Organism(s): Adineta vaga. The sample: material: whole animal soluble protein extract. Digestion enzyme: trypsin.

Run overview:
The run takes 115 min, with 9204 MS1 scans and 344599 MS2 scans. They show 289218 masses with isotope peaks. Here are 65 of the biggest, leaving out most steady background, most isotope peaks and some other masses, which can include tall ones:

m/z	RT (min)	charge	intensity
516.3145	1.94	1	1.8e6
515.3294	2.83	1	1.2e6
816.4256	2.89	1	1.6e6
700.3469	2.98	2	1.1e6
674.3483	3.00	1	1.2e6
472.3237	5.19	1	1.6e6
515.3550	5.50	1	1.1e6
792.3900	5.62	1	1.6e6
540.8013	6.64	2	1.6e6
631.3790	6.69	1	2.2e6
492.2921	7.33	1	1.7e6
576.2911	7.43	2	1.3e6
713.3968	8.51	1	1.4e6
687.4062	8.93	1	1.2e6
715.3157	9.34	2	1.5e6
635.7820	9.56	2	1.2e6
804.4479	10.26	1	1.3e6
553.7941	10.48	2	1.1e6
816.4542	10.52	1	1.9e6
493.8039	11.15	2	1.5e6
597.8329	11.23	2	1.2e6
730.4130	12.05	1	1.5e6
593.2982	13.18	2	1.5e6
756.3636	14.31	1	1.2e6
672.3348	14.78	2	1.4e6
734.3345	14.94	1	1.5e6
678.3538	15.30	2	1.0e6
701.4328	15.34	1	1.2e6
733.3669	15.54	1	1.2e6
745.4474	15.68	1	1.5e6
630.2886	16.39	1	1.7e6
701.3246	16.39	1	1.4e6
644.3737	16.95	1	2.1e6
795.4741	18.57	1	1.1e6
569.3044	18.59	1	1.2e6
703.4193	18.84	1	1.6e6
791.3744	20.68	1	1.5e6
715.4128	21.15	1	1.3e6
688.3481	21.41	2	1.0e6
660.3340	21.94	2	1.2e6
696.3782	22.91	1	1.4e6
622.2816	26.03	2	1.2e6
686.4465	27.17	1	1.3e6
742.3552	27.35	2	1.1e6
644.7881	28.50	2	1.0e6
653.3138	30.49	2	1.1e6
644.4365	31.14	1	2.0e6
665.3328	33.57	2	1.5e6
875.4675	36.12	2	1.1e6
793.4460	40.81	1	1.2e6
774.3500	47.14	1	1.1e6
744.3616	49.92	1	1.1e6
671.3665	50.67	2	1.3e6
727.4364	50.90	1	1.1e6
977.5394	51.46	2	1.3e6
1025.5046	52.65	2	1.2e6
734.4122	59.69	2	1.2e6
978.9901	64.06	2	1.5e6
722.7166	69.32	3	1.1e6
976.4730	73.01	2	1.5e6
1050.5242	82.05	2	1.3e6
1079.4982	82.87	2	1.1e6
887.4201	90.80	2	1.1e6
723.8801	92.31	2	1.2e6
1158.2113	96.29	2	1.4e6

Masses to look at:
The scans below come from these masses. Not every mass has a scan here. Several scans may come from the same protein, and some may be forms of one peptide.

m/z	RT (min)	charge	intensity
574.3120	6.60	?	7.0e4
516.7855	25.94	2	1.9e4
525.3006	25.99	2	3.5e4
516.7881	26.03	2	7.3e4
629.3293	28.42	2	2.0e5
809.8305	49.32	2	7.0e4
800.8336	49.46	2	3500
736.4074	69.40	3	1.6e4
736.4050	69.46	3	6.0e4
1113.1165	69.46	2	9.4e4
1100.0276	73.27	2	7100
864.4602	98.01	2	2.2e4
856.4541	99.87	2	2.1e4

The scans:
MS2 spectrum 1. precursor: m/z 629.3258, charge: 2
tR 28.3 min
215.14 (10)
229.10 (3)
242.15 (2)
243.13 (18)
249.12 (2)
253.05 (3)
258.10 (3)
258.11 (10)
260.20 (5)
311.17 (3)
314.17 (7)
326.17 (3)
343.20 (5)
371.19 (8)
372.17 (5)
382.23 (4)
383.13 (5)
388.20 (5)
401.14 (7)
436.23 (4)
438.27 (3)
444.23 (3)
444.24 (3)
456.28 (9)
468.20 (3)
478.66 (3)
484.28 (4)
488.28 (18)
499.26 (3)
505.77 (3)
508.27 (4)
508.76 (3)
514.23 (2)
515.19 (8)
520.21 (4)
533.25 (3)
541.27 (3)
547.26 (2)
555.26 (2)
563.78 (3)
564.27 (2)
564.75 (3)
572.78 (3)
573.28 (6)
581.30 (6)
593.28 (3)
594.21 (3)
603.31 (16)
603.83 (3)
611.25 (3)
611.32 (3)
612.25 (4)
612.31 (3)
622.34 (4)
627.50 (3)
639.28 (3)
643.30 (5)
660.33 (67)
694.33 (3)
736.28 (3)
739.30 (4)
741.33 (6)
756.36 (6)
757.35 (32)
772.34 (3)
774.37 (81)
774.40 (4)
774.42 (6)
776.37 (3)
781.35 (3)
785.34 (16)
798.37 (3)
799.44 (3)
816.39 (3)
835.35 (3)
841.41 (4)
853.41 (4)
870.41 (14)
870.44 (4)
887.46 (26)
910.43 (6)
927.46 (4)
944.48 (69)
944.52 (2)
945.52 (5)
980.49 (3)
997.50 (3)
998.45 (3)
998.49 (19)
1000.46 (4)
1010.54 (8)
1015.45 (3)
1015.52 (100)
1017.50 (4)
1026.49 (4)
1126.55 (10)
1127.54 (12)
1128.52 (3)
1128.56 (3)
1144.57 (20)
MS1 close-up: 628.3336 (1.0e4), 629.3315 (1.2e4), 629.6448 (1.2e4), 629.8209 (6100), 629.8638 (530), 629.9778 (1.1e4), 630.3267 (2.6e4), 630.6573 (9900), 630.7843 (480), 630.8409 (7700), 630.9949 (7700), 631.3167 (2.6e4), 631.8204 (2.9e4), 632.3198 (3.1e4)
Potential peptides: {"IEAGLNGDNNLK": "confident"}
Explained peaks:
- 215.14: a2
- 243.13: b2
- 258.11: internal EAG
- 260.20: y2
- 314.17: b3
- 343.20: a4
- 371.19: b4
- 401.14: internal NGDN
- 444.23: y8++
- 456.28: a5
- 484.28: b5
- 488.28: y4
- 499.26: y10-H2O++
- 508.27: y10++
- 563.78: y11-H2O++
- 564.27: y11-NH3++
- 572.78: y11++
- 581.30: b6-NH3
- 603.31: y5
- 643.30: y6-NH3
- 660.33: y6
- 756.36: y7-H2O
- 757.35: y7-NH3
- 774.37: y7
- 870.44: y8-NH3
- 887.46: y8
- 927.46: y9-NH3
- 944.48: y9
- 997.50: y10-H2O
- 998.45: b10
- 998.49: y10-NH3
- 1015.52: y10
- 1126.55: y11-H2O
- 1127.54: y11-NH3
- 1144.57: y11

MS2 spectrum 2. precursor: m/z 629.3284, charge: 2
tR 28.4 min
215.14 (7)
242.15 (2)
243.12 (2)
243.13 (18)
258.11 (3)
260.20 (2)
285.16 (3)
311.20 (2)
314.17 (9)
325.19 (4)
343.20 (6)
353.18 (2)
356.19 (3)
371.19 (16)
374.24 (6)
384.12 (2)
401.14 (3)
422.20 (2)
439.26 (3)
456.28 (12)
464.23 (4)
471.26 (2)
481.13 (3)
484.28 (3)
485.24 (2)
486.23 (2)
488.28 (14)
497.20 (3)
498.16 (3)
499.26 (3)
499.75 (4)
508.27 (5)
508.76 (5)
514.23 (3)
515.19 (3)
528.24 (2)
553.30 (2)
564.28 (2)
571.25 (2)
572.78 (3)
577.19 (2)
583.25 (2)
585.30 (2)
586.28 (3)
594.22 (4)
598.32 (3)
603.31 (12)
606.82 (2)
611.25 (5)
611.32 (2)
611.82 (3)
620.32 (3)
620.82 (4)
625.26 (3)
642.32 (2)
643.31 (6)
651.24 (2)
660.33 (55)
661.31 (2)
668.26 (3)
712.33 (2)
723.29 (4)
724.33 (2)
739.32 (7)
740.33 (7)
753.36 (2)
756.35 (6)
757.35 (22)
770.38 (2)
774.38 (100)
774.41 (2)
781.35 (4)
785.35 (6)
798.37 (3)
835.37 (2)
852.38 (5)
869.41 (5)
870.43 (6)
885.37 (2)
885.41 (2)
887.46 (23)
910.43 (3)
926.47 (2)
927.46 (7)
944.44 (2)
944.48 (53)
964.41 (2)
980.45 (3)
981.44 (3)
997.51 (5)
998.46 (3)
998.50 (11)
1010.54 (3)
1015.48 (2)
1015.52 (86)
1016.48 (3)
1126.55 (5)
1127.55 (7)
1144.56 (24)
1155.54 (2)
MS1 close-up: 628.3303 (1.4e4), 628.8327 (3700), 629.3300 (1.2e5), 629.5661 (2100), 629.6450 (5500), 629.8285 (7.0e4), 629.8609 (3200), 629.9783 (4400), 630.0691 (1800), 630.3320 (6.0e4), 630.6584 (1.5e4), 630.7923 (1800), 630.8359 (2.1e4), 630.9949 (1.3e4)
Same precursor as scan 1 and at about the same time. Recurring here: scan 1's y6, y7, y8, y9, y10, y10++, y11 and y11++.
Potential peptides: {"IEAGLNGDNNLK": "confident"}
Explained peaks:
- 215.14: a2
- 243.13: b2
- 258.11: internal EAG
- 260.20: y2
- 285.16: internal GLN
- 314.17: b3
- 343.20: a4
- 353.18: b4-H2O
- 356.19: internal AGLN
- 371.19: b4
- 374.24: y3
- 401.14: internal NGDN
- 456.28: a5
- 464.23: y9-NH3++
- 484.28: b5
- 488.28: y4
- 499.26: y10-H2O++
- 499.75: y10-NH3++
- 508.27: y10++
- 508.76: y10++ isotope
- 564.28: y11-NH3++
- 572.78: y11++
- 585.30: y5-H2O
- 586.28: y5-NH3
- 598.32: b6
- 603.31: y5
- 620.32: precursor-H2O++
- 620.82: precursor-H2O++ isotope
- 642.32: y6-H2O
- 643.31: y6-NH3
- 660.33: y6
- 757.35: y7-NH3
- 774.38: y7
- 870.43: y8-NH3
- 887.46: y8
- 926.47: y9-H2O
- 927.46: y9-NH3
- 944.48: y9
- 980.45: b10-H2O
- 997.51: y10-H2O
- 998.46: b10
- 998.50: y10-NH3
- 1015.52: y10
- 1126.55: y11-H2O
- 1127.55: y11-H2O isotope
- 1144.56: y11

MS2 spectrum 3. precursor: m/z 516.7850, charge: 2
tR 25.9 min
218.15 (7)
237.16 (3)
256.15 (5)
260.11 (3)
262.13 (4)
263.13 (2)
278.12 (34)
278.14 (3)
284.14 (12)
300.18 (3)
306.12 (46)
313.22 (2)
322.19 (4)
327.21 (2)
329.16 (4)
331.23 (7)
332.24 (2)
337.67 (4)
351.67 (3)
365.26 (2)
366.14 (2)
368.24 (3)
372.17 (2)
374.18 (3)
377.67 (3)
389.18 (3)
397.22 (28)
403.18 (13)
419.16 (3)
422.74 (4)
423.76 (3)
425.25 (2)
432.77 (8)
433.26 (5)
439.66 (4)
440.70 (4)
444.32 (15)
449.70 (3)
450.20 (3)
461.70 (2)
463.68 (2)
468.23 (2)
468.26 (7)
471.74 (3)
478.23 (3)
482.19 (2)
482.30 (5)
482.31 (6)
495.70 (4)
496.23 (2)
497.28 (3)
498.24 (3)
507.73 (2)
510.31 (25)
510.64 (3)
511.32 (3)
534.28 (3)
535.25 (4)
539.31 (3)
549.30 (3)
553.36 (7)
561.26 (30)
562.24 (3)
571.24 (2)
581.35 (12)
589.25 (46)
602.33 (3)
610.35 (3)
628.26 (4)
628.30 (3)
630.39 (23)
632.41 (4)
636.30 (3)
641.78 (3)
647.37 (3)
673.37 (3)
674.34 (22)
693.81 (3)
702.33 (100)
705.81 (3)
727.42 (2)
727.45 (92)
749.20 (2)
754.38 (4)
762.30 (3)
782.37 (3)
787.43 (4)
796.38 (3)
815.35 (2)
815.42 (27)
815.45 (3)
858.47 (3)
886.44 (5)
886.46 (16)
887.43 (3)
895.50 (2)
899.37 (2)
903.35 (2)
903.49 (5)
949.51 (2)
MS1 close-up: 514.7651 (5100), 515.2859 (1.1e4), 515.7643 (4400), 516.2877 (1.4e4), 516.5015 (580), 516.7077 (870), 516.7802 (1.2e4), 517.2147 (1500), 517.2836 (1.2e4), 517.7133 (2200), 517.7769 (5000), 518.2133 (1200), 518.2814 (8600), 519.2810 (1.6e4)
Potential peptides: {"[-17.0265]-QGHPWLLAK": "confident"}
Explained peaks:
- 218.15: y2
- 278.12: a3
- 284.14: internal PW
- 306.12: b3
- 331.23: y3
- 351.67: b6++
- 397.22: internal PWL
- 403.18: b4
- 444.32: y4
- 510.31: internal PWLL
- 534.28: internal HPWL
- 561.26: a5
- 571.24: b5-H2O
- 589.25: b5
- 630.39: y5
- 674.34: a6
- 702.33: b6
- 727.45: y6
- 787.43: a7
- 815.42: b7
- 886.46: b8

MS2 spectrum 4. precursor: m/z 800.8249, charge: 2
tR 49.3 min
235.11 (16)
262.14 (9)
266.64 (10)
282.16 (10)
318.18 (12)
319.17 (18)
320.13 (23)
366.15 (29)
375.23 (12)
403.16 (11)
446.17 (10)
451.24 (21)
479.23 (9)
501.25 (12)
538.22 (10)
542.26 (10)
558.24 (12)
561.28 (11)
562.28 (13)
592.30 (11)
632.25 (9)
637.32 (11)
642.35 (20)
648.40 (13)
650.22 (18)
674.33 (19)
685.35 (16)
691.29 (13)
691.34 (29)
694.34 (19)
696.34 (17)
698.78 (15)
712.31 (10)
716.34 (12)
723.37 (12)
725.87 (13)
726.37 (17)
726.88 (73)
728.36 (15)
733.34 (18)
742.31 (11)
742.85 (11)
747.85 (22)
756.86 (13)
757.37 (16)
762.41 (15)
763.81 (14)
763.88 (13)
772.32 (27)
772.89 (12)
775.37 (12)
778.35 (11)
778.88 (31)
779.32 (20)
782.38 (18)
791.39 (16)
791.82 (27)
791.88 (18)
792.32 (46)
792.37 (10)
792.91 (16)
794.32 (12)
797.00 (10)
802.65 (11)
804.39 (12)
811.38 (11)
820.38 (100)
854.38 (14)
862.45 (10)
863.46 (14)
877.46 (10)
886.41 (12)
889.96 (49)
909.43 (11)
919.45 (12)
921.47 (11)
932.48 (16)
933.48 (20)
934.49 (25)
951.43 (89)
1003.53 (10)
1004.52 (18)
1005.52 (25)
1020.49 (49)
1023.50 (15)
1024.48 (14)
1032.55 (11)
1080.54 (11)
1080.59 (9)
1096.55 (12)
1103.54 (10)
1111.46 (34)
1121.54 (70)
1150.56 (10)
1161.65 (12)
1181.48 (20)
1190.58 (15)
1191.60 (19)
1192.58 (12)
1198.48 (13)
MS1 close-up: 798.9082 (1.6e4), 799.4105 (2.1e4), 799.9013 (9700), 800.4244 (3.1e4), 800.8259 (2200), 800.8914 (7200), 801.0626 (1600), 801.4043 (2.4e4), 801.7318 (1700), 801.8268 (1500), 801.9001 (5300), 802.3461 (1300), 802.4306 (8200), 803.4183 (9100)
Potential peptides: {"GFDT[-18.0106]SC[+57.0215]PC[+57.0215]GDFIDK": "leaning"}
Explained peaks:
- 262.14: y2
- 320.13: b3
- 375.23: y3
- 403.16: b4
- 632.25: y11-H2O++
- 637.32: y5
- 650.22: b6
- 694.34: y6
- 698.78: y12++
- 763.81: y13-NH3++
- 772.32: y13++
- 791.82: precursor-H2O++
- 792.32: precursor-NH3++
- 854.38: y7
- 951.43: y8
- 1111.46: y9
- 1181.48: y10-NH3
- 1198.48: y10

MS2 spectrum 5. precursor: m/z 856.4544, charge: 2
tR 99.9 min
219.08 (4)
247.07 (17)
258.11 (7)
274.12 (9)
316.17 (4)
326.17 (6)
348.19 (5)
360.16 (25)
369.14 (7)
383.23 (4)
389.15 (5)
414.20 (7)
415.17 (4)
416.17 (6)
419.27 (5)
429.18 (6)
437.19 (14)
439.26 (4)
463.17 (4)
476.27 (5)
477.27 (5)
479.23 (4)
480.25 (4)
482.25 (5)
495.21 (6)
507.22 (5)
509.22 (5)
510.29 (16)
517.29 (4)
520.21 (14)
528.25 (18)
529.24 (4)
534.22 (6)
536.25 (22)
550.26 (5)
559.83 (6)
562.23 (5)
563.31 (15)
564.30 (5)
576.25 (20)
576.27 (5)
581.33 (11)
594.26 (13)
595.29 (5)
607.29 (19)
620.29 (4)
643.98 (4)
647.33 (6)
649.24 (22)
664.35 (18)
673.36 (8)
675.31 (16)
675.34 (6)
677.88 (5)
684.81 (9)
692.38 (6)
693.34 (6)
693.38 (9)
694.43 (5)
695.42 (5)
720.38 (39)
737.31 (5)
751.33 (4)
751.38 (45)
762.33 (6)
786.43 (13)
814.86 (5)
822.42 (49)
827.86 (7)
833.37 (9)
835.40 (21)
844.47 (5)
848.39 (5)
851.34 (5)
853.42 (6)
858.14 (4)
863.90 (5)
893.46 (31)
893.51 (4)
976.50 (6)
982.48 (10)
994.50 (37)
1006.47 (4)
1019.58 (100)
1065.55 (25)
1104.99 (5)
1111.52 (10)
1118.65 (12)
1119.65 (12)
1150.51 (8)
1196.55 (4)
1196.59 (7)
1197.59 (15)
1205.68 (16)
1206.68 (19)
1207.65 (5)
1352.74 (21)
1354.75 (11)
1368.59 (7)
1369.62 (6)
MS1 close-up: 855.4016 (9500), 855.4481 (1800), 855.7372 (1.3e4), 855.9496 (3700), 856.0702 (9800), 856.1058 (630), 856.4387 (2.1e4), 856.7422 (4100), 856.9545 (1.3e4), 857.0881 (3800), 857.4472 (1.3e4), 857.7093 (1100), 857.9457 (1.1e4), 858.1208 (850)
Potential peptides: {"DMIFSVPDLIAYISK": "confident"}
Explained peaks:
- 219.08: a2
- 247.07: b2
- 326.17: internal PDL
- 348.19: internal IFS
- 360.16: b3
- 439.26: internal PDLI
- 479.23: a4
- 507.22: b4
- 510.29: y4
- 559.83: y10++
- 564.30: y5-NH3
- 576.25: b5-H2O
- 581.33: y5
- 594.26: b5
- 673.36: internal PDLIAY
- 675.31: b6-H2O
- 1019.58: y9
- 1118.65: y10
- 1119.65: y10 isotope
- 1205.68: y11
- 1206.68: y11 isotope
- 1352.74: y12
Probably co-isolated: LC[+57.0215]YVALDFEQEMATAASTSSLEK, charge 3, m/z 855.40; its peaks: b2 274.12, b3 437.19, y4 476.27, b4 536.25, b5 607.29, y6 664.35, b6 720.38, y7 751.38, y8 822.42, b7 835.40, y9 893.46, y10 994.50, y11 1065.55, b9 1111.52, y12 1196.59

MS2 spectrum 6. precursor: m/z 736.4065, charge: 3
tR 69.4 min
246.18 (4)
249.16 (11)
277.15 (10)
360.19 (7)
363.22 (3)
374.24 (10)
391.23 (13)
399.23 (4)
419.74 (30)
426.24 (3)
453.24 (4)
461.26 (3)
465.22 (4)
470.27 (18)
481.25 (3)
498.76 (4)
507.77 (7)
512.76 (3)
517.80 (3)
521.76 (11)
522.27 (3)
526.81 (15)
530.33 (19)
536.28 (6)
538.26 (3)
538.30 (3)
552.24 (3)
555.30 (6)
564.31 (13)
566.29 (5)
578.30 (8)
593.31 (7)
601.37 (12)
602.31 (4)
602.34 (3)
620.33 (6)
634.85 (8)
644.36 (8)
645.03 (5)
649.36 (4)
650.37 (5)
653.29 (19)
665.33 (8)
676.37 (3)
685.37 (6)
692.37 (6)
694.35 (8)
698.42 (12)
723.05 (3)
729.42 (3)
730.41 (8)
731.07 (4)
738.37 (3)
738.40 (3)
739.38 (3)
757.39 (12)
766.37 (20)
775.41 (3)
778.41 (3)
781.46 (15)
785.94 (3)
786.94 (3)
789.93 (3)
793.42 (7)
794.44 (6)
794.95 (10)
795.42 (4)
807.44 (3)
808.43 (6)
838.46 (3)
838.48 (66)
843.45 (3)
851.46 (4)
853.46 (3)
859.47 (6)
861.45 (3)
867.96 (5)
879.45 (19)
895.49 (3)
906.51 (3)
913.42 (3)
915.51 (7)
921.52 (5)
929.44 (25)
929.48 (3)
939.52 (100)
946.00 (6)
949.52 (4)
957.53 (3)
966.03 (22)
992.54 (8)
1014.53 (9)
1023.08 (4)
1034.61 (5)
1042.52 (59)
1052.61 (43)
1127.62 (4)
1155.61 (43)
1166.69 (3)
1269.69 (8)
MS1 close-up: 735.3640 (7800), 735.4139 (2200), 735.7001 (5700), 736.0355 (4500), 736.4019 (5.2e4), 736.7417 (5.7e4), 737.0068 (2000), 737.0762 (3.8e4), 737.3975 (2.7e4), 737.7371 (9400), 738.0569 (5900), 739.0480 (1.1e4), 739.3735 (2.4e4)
Potential peptides: {"YITLEHGDLILTGT[-18.0106]PAGVGAVK": "fairly confident"}
Explained peaks:
- 246.18: y2
- 249.16: a2
- 277.15: b2
- 360.19: b3-H2O
- 374.24: y4
- 391.23: y9++
- 399.23: internal GDLI
- 419.74: y10++
- 453.24: internal PAGVGA
- 461.26: y11-H2O++
- 465.22: b8++
- 470.27: y11++
- 512.76: b9-H2O++
- 517.80: y12-H2O++
- 521.76: b9++
- 526.81: y12++
- 530.33: y6
- 578.30: b10++
- 601.37: y7
- 602.31: b5-H2O
- 620.33: b5
- 634.85: b11++
- 644.36: y20+++
- 676.37: b12-H2O++
- 685.37: b12++
- 698.42: y8
- 730.41: precursor-H2O+++
- 739.38: b6-H2O
- 757.39: b6
- 781.46: y9
- 785.94: y17-NH3++
- 838.48: y10
- 867.96: b17++
- 906.51: y19-H2O++
- 915.51: y19++
- 921.52: y11-H2O
- 929.44: b8
- 939.52: y11
- 946.00: b19++
- 957.53: y20-NH3++
- 966.03: y20++
- 1014.53: a9
- 1034.61: y12-H2O
- 1042.52: b9
- 1052.61: y12
- 1155.61: b10

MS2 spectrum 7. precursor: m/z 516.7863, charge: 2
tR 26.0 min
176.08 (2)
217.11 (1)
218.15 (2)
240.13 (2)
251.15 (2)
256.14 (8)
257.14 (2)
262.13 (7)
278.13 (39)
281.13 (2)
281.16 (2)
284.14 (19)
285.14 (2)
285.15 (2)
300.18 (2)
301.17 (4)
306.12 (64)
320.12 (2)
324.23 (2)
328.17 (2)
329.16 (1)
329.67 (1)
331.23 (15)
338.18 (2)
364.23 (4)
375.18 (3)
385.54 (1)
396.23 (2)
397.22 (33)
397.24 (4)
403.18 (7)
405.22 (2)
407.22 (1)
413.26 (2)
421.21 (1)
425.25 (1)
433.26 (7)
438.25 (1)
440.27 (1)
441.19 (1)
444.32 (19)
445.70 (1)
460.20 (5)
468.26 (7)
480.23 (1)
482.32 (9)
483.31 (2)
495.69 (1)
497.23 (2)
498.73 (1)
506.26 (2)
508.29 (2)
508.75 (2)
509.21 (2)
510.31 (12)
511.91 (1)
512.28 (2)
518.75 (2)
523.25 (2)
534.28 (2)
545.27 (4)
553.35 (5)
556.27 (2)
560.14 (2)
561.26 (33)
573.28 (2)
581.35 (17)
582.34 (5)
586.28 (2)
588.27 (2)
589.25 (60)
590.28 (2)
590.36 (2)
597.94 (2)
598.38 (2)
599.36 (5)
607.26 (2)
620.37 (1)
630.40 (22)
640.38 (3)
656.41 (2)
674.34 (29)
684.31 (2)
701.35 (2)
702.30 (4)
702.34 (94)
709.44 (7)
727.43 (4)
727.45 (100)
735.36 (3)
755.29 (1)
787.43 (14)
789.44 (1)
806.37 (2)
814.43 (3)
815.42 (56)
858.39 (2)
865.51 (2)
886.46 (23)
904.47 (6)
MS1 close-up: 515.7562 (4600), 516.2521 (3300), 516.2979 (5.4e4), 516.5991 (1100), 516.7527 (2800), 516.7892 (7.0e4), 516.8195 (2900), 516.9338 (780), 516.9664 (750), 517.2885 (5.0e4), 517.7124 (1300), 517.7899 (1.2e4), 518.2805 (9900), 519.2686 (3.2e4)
Same precursor as scan 3 and at about the same time. The peaks in common include that scan's b6, b7, b8, y2, y3, y4, y5 and y6.
Potential peptides: {"[-17.0265]-QGHPWLLAK": "confident"}
Explained peaks:
- 218.15: y2
- 278.13: a3
- 284.14: internal PW
- 306.12: b3
- 331.23: y3
- 364.23: y6++
- 397.22: internal PWL
- 413.26: internal WLL
- 444.32: y4
- 510.31: internal PWLL
- 534.28: internal HPWL
- 561.26: a5
- 581.35: internal PWLLA
- 589.25: b5
- 630.40: y5
- 674.34: a6
- 702.34: b6
- 727.45: y6
- 787.43: a7
- 815.42: b7
- 886.46: b8

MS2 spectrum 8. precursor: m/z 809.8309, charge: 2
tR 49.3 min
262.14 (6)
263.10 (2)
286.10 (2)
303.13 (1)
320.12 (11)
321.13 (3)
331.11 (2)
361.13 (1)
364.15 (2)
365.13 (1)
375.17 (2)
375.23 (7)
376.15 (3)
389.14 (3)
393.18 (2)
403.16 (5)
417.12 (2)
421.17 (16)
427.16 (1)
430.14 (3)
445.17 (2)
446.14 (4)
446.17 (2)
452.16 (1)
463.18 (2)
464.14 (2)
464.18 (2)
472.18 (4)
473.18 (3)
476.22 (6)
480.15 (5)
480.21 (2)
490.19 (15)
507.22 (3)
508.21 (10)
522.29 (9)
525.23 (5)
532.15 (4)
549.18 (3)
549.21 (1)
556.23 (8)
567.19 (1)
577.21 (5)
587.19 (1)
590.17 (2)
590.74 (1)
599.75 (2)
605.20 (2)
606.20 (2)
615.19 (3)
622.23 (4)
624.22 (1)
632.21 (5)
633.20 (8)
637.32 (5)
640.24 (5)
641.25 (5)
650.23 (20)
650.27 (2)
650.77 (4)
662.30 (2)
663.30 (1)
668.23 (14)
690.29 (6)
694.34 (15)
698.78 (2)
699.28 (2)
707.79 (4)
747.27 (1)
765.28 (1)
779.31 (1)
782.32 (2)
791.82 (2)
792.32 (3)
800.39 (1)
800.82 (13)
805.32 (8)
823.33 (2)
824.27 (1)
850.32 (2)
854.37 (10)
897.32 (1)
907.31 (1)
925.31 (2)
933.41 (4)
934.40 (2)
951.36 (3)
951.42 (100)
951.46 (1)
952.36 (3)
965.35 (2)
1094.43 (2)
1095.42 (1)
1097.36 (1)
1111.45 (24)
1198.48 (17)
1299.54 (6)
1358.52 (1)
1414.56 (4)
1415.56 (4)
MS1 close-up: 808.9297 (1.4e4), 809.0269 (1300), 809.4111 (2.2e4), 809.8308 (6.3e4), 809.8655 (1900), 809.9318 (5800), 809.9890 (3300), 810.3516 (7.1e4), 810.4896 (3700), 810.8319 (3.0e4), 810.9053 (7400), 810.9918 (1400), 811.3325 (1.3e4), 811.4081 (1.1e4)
Potential peptides: {"GFDTSC[+57.0215]PC[+57.0215]GDFIDK": "confident"}
Explained peaks:
- 262.14: y2
- 263.10: internal FD
- 320.12: b3
- 364.15: internal FDT
- 375.23: y3
- 393.18: a4
- 403.16: b4-H2O
- 421.17: b4
- 430.14: internal PC[+57.0215]GD
- 446.17: internal TSC[+57.0215]P
- 464.14: internal DTSC[+57.0215]
- 476.22: y8++
- 480.15: internal C[+57.0215]GDF
- 480.21: a5
- 490.19: b5-H2O
- 508.21: b5
- 522.29: y4
- 556.23: y9++
- 577.21: internal PC[+57.0215]GDF
- 590.74: y10-H2O++
- 599.75: y10++
- 637.32: y5
- 640.24: a6
- 650.23: b6-H2O
- 650.27: y11++
- 668.23: b6
- 690.29: internal PC[+57.0215]GDFI
- 694.34: y6
- 698.78: y12-H2O++
- 699.28: y12-NH3++
- 707.79: y12++
- 747.27: b7-H2O
- 765.28: b7
- 800.82: precursor-H2O++
- 854.37: y7
- 897.32: a8
- 907.31: b8-H2O
- 925.31: b8
- 933.41: y8-H2O
- 934.40: y8-NH3
- 951.42: y8
- 1094.43: y9-NH3
- 1097.36: b10
- 1111.45: y9
- 1198.48: y10
- 1299.54: y11
- 1414.56: y12
- 1415.56: y12 isotope

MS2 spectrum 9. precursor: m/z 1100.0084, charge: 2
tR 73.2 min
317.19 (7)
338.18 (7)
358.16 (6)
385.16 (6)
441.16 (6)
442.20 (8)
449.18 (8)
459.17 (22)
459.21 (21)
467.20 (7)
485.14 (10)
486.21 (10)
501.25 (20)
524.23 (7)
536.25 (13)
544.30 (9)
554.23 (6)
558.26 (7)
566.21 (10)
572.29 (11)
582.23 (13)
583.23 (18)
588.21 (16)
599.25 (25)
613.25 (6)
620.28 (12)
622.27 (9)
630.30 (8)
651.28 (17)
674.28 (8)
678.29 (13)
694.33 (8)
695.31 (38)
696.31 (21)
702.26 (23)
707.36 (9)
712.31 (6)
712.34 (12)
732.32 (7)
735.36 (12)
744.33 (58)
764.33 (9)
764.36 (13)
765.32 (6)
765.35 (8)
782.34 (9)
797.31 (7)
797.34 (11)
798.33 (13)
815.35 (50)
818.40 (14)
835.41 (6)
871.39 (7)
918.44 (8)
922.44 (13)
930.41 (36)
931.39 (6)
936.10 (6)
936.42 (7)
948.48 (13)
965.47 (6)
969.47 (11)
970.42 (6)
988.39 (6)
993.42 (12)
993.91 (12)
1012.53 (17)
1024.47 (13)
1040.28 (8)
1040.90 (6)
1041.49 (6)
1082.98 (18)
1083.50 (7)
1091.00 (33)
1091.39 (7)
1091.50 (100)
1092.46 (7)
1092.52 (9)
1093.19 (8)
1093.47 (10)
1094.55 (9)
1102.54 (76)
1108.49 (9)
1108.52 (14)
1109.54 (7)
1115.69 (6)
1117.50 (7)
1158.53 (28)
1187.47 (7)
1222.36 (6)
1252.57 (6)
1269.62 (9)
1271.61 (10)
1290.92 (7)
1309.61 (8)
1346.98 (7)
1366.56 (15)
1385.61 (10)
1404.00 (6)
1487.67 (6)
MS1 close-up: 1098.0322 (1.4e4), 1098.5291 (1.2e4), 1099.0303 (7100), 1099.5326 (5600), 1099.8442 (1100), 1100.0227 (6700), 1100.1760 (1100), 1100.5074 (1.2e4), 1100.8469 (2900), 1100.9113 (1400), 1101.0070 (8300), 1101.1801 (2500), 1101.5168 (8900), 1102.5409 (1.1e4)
Potential peptides: {"EQ[+0.9840]AEKNIGGYC[+57.0215]LALDMTER": "leaning", "EQAEKN[+0.9840]IGGYC[+57.0215]LALDMTER": "doubtful"}
Explained peaks (first sequence):
- 441.16: b4-H2O
- 459.17: b4
- 536.25: y4
- 651.28: y5
- 764.36: y6
- 948.48: y8
- 1091.00: precursor-H2O++
- 1091.50: b10
- 1108.52: y9
- 1385.61: y12

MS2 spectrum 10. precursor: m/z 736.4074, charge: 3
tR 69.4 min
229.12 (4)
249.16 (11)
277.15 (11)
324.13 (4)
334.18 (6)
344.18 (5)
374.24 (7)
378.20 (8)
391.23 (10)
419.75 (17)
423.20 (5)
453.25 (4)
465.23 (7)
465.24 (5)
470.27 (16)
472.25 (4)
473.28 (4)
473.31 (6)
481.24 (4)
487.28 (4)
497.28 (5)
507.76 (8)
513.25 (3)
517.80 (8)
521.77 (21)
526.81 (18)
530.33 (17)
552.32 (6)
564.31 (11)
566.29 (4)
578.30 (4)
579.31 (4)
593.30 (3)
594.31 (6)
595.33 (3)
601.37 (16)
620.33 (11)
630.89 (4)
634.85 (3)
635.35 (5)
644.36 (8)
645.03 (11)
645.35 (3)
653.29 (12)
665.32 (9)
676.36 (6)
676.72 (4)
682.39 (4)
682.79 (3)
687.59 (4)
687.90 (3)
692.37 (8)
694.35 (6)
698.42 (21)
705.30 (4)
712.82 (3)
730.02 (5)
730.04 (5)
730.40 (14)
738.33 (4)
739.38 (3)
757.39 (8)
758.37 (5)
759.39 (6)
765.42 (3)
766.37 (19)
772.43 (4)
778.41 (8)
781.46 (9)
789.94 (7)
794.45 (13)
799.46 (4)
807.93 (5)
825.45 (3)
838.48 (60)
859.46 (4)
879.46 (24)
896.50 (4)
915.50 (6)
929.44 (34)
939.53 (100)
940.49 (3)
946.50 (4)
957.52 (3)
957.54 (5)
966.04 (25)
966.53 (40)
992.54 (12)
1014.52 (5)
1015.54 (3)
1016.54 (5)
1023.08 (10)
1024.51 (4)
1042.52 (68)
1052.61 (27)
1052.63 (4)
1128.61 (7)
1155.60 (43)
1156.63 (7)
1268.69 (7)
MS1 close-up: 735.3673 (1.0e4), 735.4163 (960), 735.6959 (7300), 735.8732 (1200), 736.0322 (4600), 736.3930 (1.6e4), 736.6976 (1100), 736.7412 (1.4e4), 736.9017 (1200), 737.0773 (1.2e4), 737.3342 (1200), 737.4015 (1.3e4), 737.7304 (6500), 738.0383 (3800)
The same precursor as scan 6 and at about the same time. Recurring here: scan 6's y10++, y11, y11++, y12, y12++, y19++, y20++ and y20+++.
Potential peptides: {"YITLEHGDLILTGT[-18.0106]PAGVGAVK": "fairly confident"}
Explained peaks:
- 229.12: internal DL
- 249.16: a2
- 277.15: b2
- 324.13: internal EHG
- 374.24: y4
- 378.20: b3
- 391.23: y9++
- 419.75: y10++
- 423.20: internal HGDL
- 453.25: internal PAGVGA
- 465.23: b8++
- 470.27: y11++
- 473.28: b4-H2O
- 473.31: y5
- 481.24: internal TLEH
- 517.80: y12-H2O++
- 521.77: b9++
- 526.81: y12++
- 530.33: y6
- 578.30: b10++
- 601.37: y7
- 620.33: b5
- 630.89: y14-H2O++
- 634.85: b11++
- 644.36: y20+++
- 676.36: b12-H2O++
- 698.42: y8
- 730.40: precursor-H2O+++
- 739.38: b6-H2O
- 757.39: b6
- 781.46: y9
- 794.45: y17++
- 838.48: y10
- 915.50: y19++
- 929.44: b8
- 939.53: y11
- 957.52: y20-NH3++
- 966.04: y20++
- 966.53: y20++ isotope
- 1014.52: a9
- 1024.51: b9-H2O
- 1042.52: b9
- 1052.61: y12
- 1155.60: b10
- 1268.69: b11

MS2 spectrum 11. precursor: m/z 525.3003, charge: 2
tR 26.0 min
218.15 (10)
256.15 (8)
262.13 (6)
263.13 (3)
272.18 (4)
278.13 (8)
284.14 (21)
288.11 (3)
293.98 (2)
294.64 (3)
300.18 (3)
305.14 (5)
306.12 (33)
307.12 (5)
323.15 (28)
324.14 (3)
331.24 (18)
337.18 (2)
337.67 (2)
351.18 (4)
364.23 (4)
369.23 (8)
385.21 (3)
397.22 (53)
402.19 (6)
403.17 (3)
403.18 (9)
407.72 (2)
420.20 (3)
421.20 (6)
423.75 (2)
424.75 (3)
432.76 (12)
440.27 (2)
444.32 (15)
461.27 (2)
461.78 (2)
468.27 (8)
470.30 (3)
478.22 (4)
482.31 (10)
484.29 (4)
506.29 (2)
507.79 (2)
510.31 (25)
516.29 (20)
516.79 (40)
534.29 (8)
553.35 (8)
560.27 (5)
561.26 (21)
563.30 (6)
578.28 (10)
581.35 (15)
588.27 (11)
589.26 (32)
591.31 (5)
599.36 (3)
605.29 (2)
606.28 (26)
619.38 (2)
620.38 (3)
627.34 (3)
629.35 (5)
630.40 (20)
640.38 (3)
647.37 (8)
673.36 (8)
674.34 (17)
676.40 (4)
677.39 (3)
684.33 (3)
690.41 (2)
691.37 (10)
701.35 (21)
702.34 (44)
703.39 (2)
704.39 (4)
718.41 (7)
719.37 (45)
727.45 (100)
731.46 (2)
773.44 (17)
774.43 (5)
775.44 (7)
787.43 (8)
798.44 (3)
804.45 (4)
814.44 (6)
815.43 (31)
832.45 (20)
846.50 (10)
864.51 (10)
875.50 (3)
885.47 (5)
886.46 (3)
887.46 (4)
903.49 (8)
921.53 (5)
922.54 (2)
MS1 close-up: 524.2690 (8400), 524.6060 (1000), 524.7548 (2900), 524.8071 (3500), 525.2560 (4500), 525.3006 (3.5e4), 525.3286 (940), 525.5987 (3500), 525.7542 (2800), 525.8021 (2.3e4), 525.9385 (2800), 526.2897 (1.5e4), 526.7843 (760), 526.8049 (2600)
Relative to scan 7, the neutral mass is about 17.03 Da heavier. Recurring here: that scan's y2, y3, y4, y5, y6 and y6++. Shifted by that mass: that scan's b3 to 323.15, b5 to 606.28, b6 to 719.37, b7 to 832.45, b8 to 903.49.
Potential peptides: {"QGHPWLLAK": "confident"}
Explained peaks:
- 218.15: y2
- 256.15: internal PW-CO
- 284.14: internal PW
- 294.64: b5-H2O++
- 305.14: b3-H2O
- 306.12: b3-NH3
- 323.15: b3
- 331.24: y3
- 351.18: b6-H2O++
- 364.23: y6++
- 397.22: internal PWL
- 402.19: b4-H2O
- 403.17: b4-NH3
- 407.72: b7-H2O++
- 420.20: b4
- 432.76: y7++
- 444.32: y4
- 461.27: y8++
- 461.78: y8++ isotope
- 478.22: internal GHPW
- 484.29: internal WLLA
- 510.31: internal PWLL
- 516.29: precursor-H2O++
- 516.79: precursor-NH3++
- 534.29: internal HPWL
- 578.28: a5
- 581.35: internal PWLLA
- 588.27: b5-H2O
- 589.26: b5-NH3
- 606.28: b5
- 630.40: y5
- 691.37: a6
- 701.35: b6-H2O
- 702.34: b6-NH3
- 719.37: b6
- 727.45: y6
- 814.44: b7-H2O
- 815.43: b7-NH3
- 832.45: b7
- 864.51: y7
- 875.50: a8
- 885.47: b8-H2O
- 886.46: b8-NH3
- 903.49: b8
- 921.53: y8

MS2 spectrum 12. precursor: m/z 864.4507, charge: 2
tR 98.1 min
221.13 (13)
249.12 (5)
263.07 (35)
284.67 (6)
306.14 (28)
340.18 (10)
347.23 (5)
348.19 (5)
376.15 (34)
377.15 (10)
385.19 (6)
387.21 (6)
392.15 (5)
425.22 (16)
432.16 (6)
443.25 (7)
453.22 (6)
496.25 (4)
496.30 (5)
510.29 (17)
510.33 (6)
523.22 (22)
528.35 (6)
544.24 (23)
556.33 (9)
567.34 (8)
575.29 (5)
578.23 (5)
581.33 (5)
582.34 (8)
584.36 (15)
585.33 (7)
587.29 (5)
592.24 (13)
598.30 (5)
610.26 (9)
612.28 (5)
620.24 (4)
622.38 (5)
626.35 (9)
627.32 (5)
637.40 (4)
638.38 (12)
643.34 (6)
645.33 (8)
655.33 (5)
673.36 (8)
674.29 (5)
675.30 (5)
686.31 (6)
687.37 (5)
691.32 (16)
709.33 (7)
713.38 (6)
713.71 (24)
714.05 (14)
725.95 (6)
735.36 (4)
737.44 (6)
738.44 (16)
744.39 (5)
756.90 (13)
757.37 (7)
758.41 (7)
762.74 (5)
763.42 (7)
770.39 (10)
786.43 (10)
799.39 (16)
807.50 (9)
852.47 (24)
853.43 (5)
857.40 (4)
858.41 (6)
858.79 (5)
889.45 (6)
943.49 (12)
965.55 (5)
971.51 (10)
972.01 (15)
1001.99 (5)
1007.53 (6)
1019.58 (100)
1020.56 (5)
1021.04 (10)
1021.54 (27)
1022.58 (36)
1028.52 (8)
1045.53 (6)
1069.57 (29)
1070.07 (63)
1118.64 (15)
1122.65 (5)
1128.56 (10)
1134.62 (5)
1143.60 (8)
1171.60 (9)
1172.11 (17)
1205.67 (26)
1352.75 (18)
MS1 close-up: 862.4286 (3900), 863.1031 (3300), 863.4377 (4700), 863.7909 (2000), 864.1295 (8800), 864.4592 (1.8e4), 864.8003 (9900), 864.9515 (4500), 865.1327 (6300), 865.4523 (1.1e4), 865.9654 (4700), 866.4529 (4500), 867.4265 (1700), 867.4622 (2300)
Relative to scan 5, the neutral mass is about 15.99 Da heavier. The peaks in common include that scan's y4, y5, y9, y10, y11 and y12. Shifted by that mass: scan 5's b2 to 263.07, b3 to 376.15, b4 to 523.22, b5 to 610.26.
Potential peptides: {"DM[+15.9949]IFSVPDLIAYISK": "confident"}
Explained peaks:
- 263.07: b2
- 347.23: y3
- 348.19: internal IFS
- 376.15: b3
- 510.29: y4
- 523.22: b4
- 581.33: y5
- 592.24: b5-H2O
- 610.26: b5
- 645.33: b6-CH4SO
- 673.36: internal PDLIAY
- 691.32: b6-H2O
- 807.50: y7
- 1019.58: y9
- 1118.64: y10
- 1205.67: y11
- 1352.75: y12

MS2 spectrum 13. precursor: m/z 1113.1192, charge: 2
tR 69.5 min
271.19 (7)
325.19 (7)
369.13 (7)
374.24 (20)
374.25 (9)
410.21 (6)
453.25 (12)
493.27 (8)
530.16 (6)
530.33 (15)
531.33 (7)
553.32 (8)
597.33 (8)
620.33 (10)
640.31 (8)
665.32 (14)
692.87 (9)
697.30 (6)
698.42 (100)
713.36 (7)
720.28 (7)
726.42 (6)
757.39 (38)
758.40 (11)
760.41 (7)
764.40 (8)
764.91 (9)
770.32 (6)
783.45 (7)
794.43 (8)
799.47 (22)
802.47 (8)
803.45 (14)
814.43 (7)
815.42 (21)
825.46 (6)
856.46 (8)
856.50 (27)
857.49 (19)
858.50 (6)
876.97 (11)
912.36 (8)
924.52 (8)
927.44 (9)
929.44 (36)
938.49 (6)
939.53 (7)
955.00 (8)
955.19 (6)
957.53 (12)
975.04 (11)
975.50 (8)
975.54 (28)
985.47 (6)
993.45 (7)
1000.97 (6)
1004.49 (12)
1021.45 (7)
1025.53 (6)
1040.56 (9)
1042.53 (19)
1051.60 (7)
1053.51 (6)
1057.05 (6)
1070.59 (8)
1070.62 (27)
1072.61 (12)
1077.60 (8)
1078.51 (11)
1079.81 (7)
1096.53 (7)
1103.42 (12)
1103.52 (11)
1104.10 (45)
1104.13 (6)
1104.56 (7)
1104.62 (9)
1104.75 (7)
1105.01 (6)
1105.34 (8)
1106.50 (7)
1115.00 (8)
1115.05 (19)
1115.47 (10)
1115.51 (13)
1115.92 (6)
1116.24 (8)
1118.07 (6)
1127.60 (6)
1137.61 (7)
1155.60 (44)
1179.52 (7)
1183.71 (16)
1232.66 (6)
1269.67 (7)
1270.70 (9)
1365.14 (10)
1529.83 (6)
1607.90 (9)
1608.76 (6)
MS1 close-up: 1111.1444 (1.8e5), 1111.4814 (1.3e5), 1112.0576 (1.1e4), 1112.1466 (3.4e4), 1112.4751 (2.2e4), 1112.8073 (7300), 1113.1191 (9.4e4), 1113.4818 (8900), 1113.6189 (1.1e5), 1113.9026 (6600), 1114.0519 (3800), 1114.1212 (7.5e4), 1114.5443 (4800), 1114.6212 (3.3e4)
Against scan 10, this peptide measures about 18.02 Da heavier. The peaks in common include that scan's b5, b6, b8, b9, b10, y4, y6 and y8. Moved by the same mass, divided by the ion's charge: that scan's y9 to 799.47, y10 to 856.50, y11 to 957.53, y12 to 1070.62, y17++ to 803.45.
Potential peptides: {"YITLEHGDLILTGTPAGVGAVK": "confident"}
Explained peaks:
- 374.24: y4
- 453.25: internal PAGVGA
- 530.33: y6
- 620.33: b5
- 698.42: y8
- 726.42: y16-NH3++
- 757.39: b6
- 764.40: b14++
- 794.43: y17-H2O++
- 799.47: y9
- 803.45: y17++
- 856.50: y10
- 876.97: b17++
- 924.52: y19++
- 929.44: b8
- 939.53: y11-H2O
- 955.00: b19++
- 957.53: y11
- 975.04: y20++
- 1042.53: b9
- 1070.62: y12
- 1104.10: precursor-H2O++
- 1137.61: b10-H2O
- 1155.60: b10
- 1183.71: y13

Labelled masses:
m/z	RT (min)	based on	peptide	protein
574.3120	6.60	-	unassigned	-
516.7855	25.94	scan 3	[-17.0265]-QGHPWLLAK	a variant or close relative of Oxaloacetate tautomerase FAHD1, mitochondrial (A0A814KUP7)
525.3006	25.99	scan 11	QGHPWLLAK	a variant or close relative of Oxaloacetate tautomerase FAHD1, mitochondrial (A0A814KUP7)
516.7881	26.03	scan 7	[-17.0265]-QGHPWLLAK	a variant or close relative of Oxaloacetate tautomerase FAHD1, mitochondrial (A0A814KUP7)
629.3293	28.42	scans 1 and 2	IEAGLNGDNNLK	Oxaloacetate tautomerase FAHD1, mitochondrial (A0A814KUP7)
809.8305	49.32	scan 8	GFDTSC[+57.0215]PC[+57.0215]GDFIDK	Oxaloacetate tautomerase FAHD1, mitochondrial (A0A814KUP7)
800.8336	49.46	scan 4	GFDT[-18.0106]SC[+57.0215]PC[+57.0215]GDFIDK (uncertain)	Oxaloacetate tautomerase FAHD1, mitochondrial (A0A814KUP7), if the peptide is right
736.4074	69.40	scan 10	YITLEHGDLILTGT[-18.0106]PAGVGAVK	Oxaloacetate tautomerase FAHD1, mitochondrial (A0A814KUP7)
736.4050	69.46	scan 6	YITLEHGDLILTGT[-18.0106]PAGVGAVK	Oxaloacetate tautomerase FAHD1, mitochondrial (A0A814KUP7)
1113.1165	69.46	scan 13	YITLEHGDLILTGTPAGVGAVK	Oxaloacetate tautomerase FAHD1, mitochondrial (A0A814KUP7)
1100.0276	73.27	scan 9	EQ[+0.9840]AEKNIGGYC[+57.0215]LALDMTER (site uncertain)	Oxaloacetate tautomerase FAHD1, mitochondrial (A0A814KUP7)
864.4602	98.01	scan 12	DM[+15.9949]IFSVPDLIAYISK	Oxaloacetate tautomerase FAHD1, mitochondrial (A0A814KUP7)
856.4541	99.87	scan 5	DMIFSVPDLIAYISK	Oxaloacetate tautomerase FAHD1, mitochondrial (A0A814KUP7)

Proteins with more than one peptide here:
- Scans 1, 2, 3, 5, 6, 7, 8, 9, 10, 11, 12 and 13: 6 peptides of Oxaloacetate tautomerase FAHD1, mitochondrial (EDS130_LOCUS17710, A0A814KUP7, Adineta ricciae) or of its close relatives. Scan 4 may belong here too.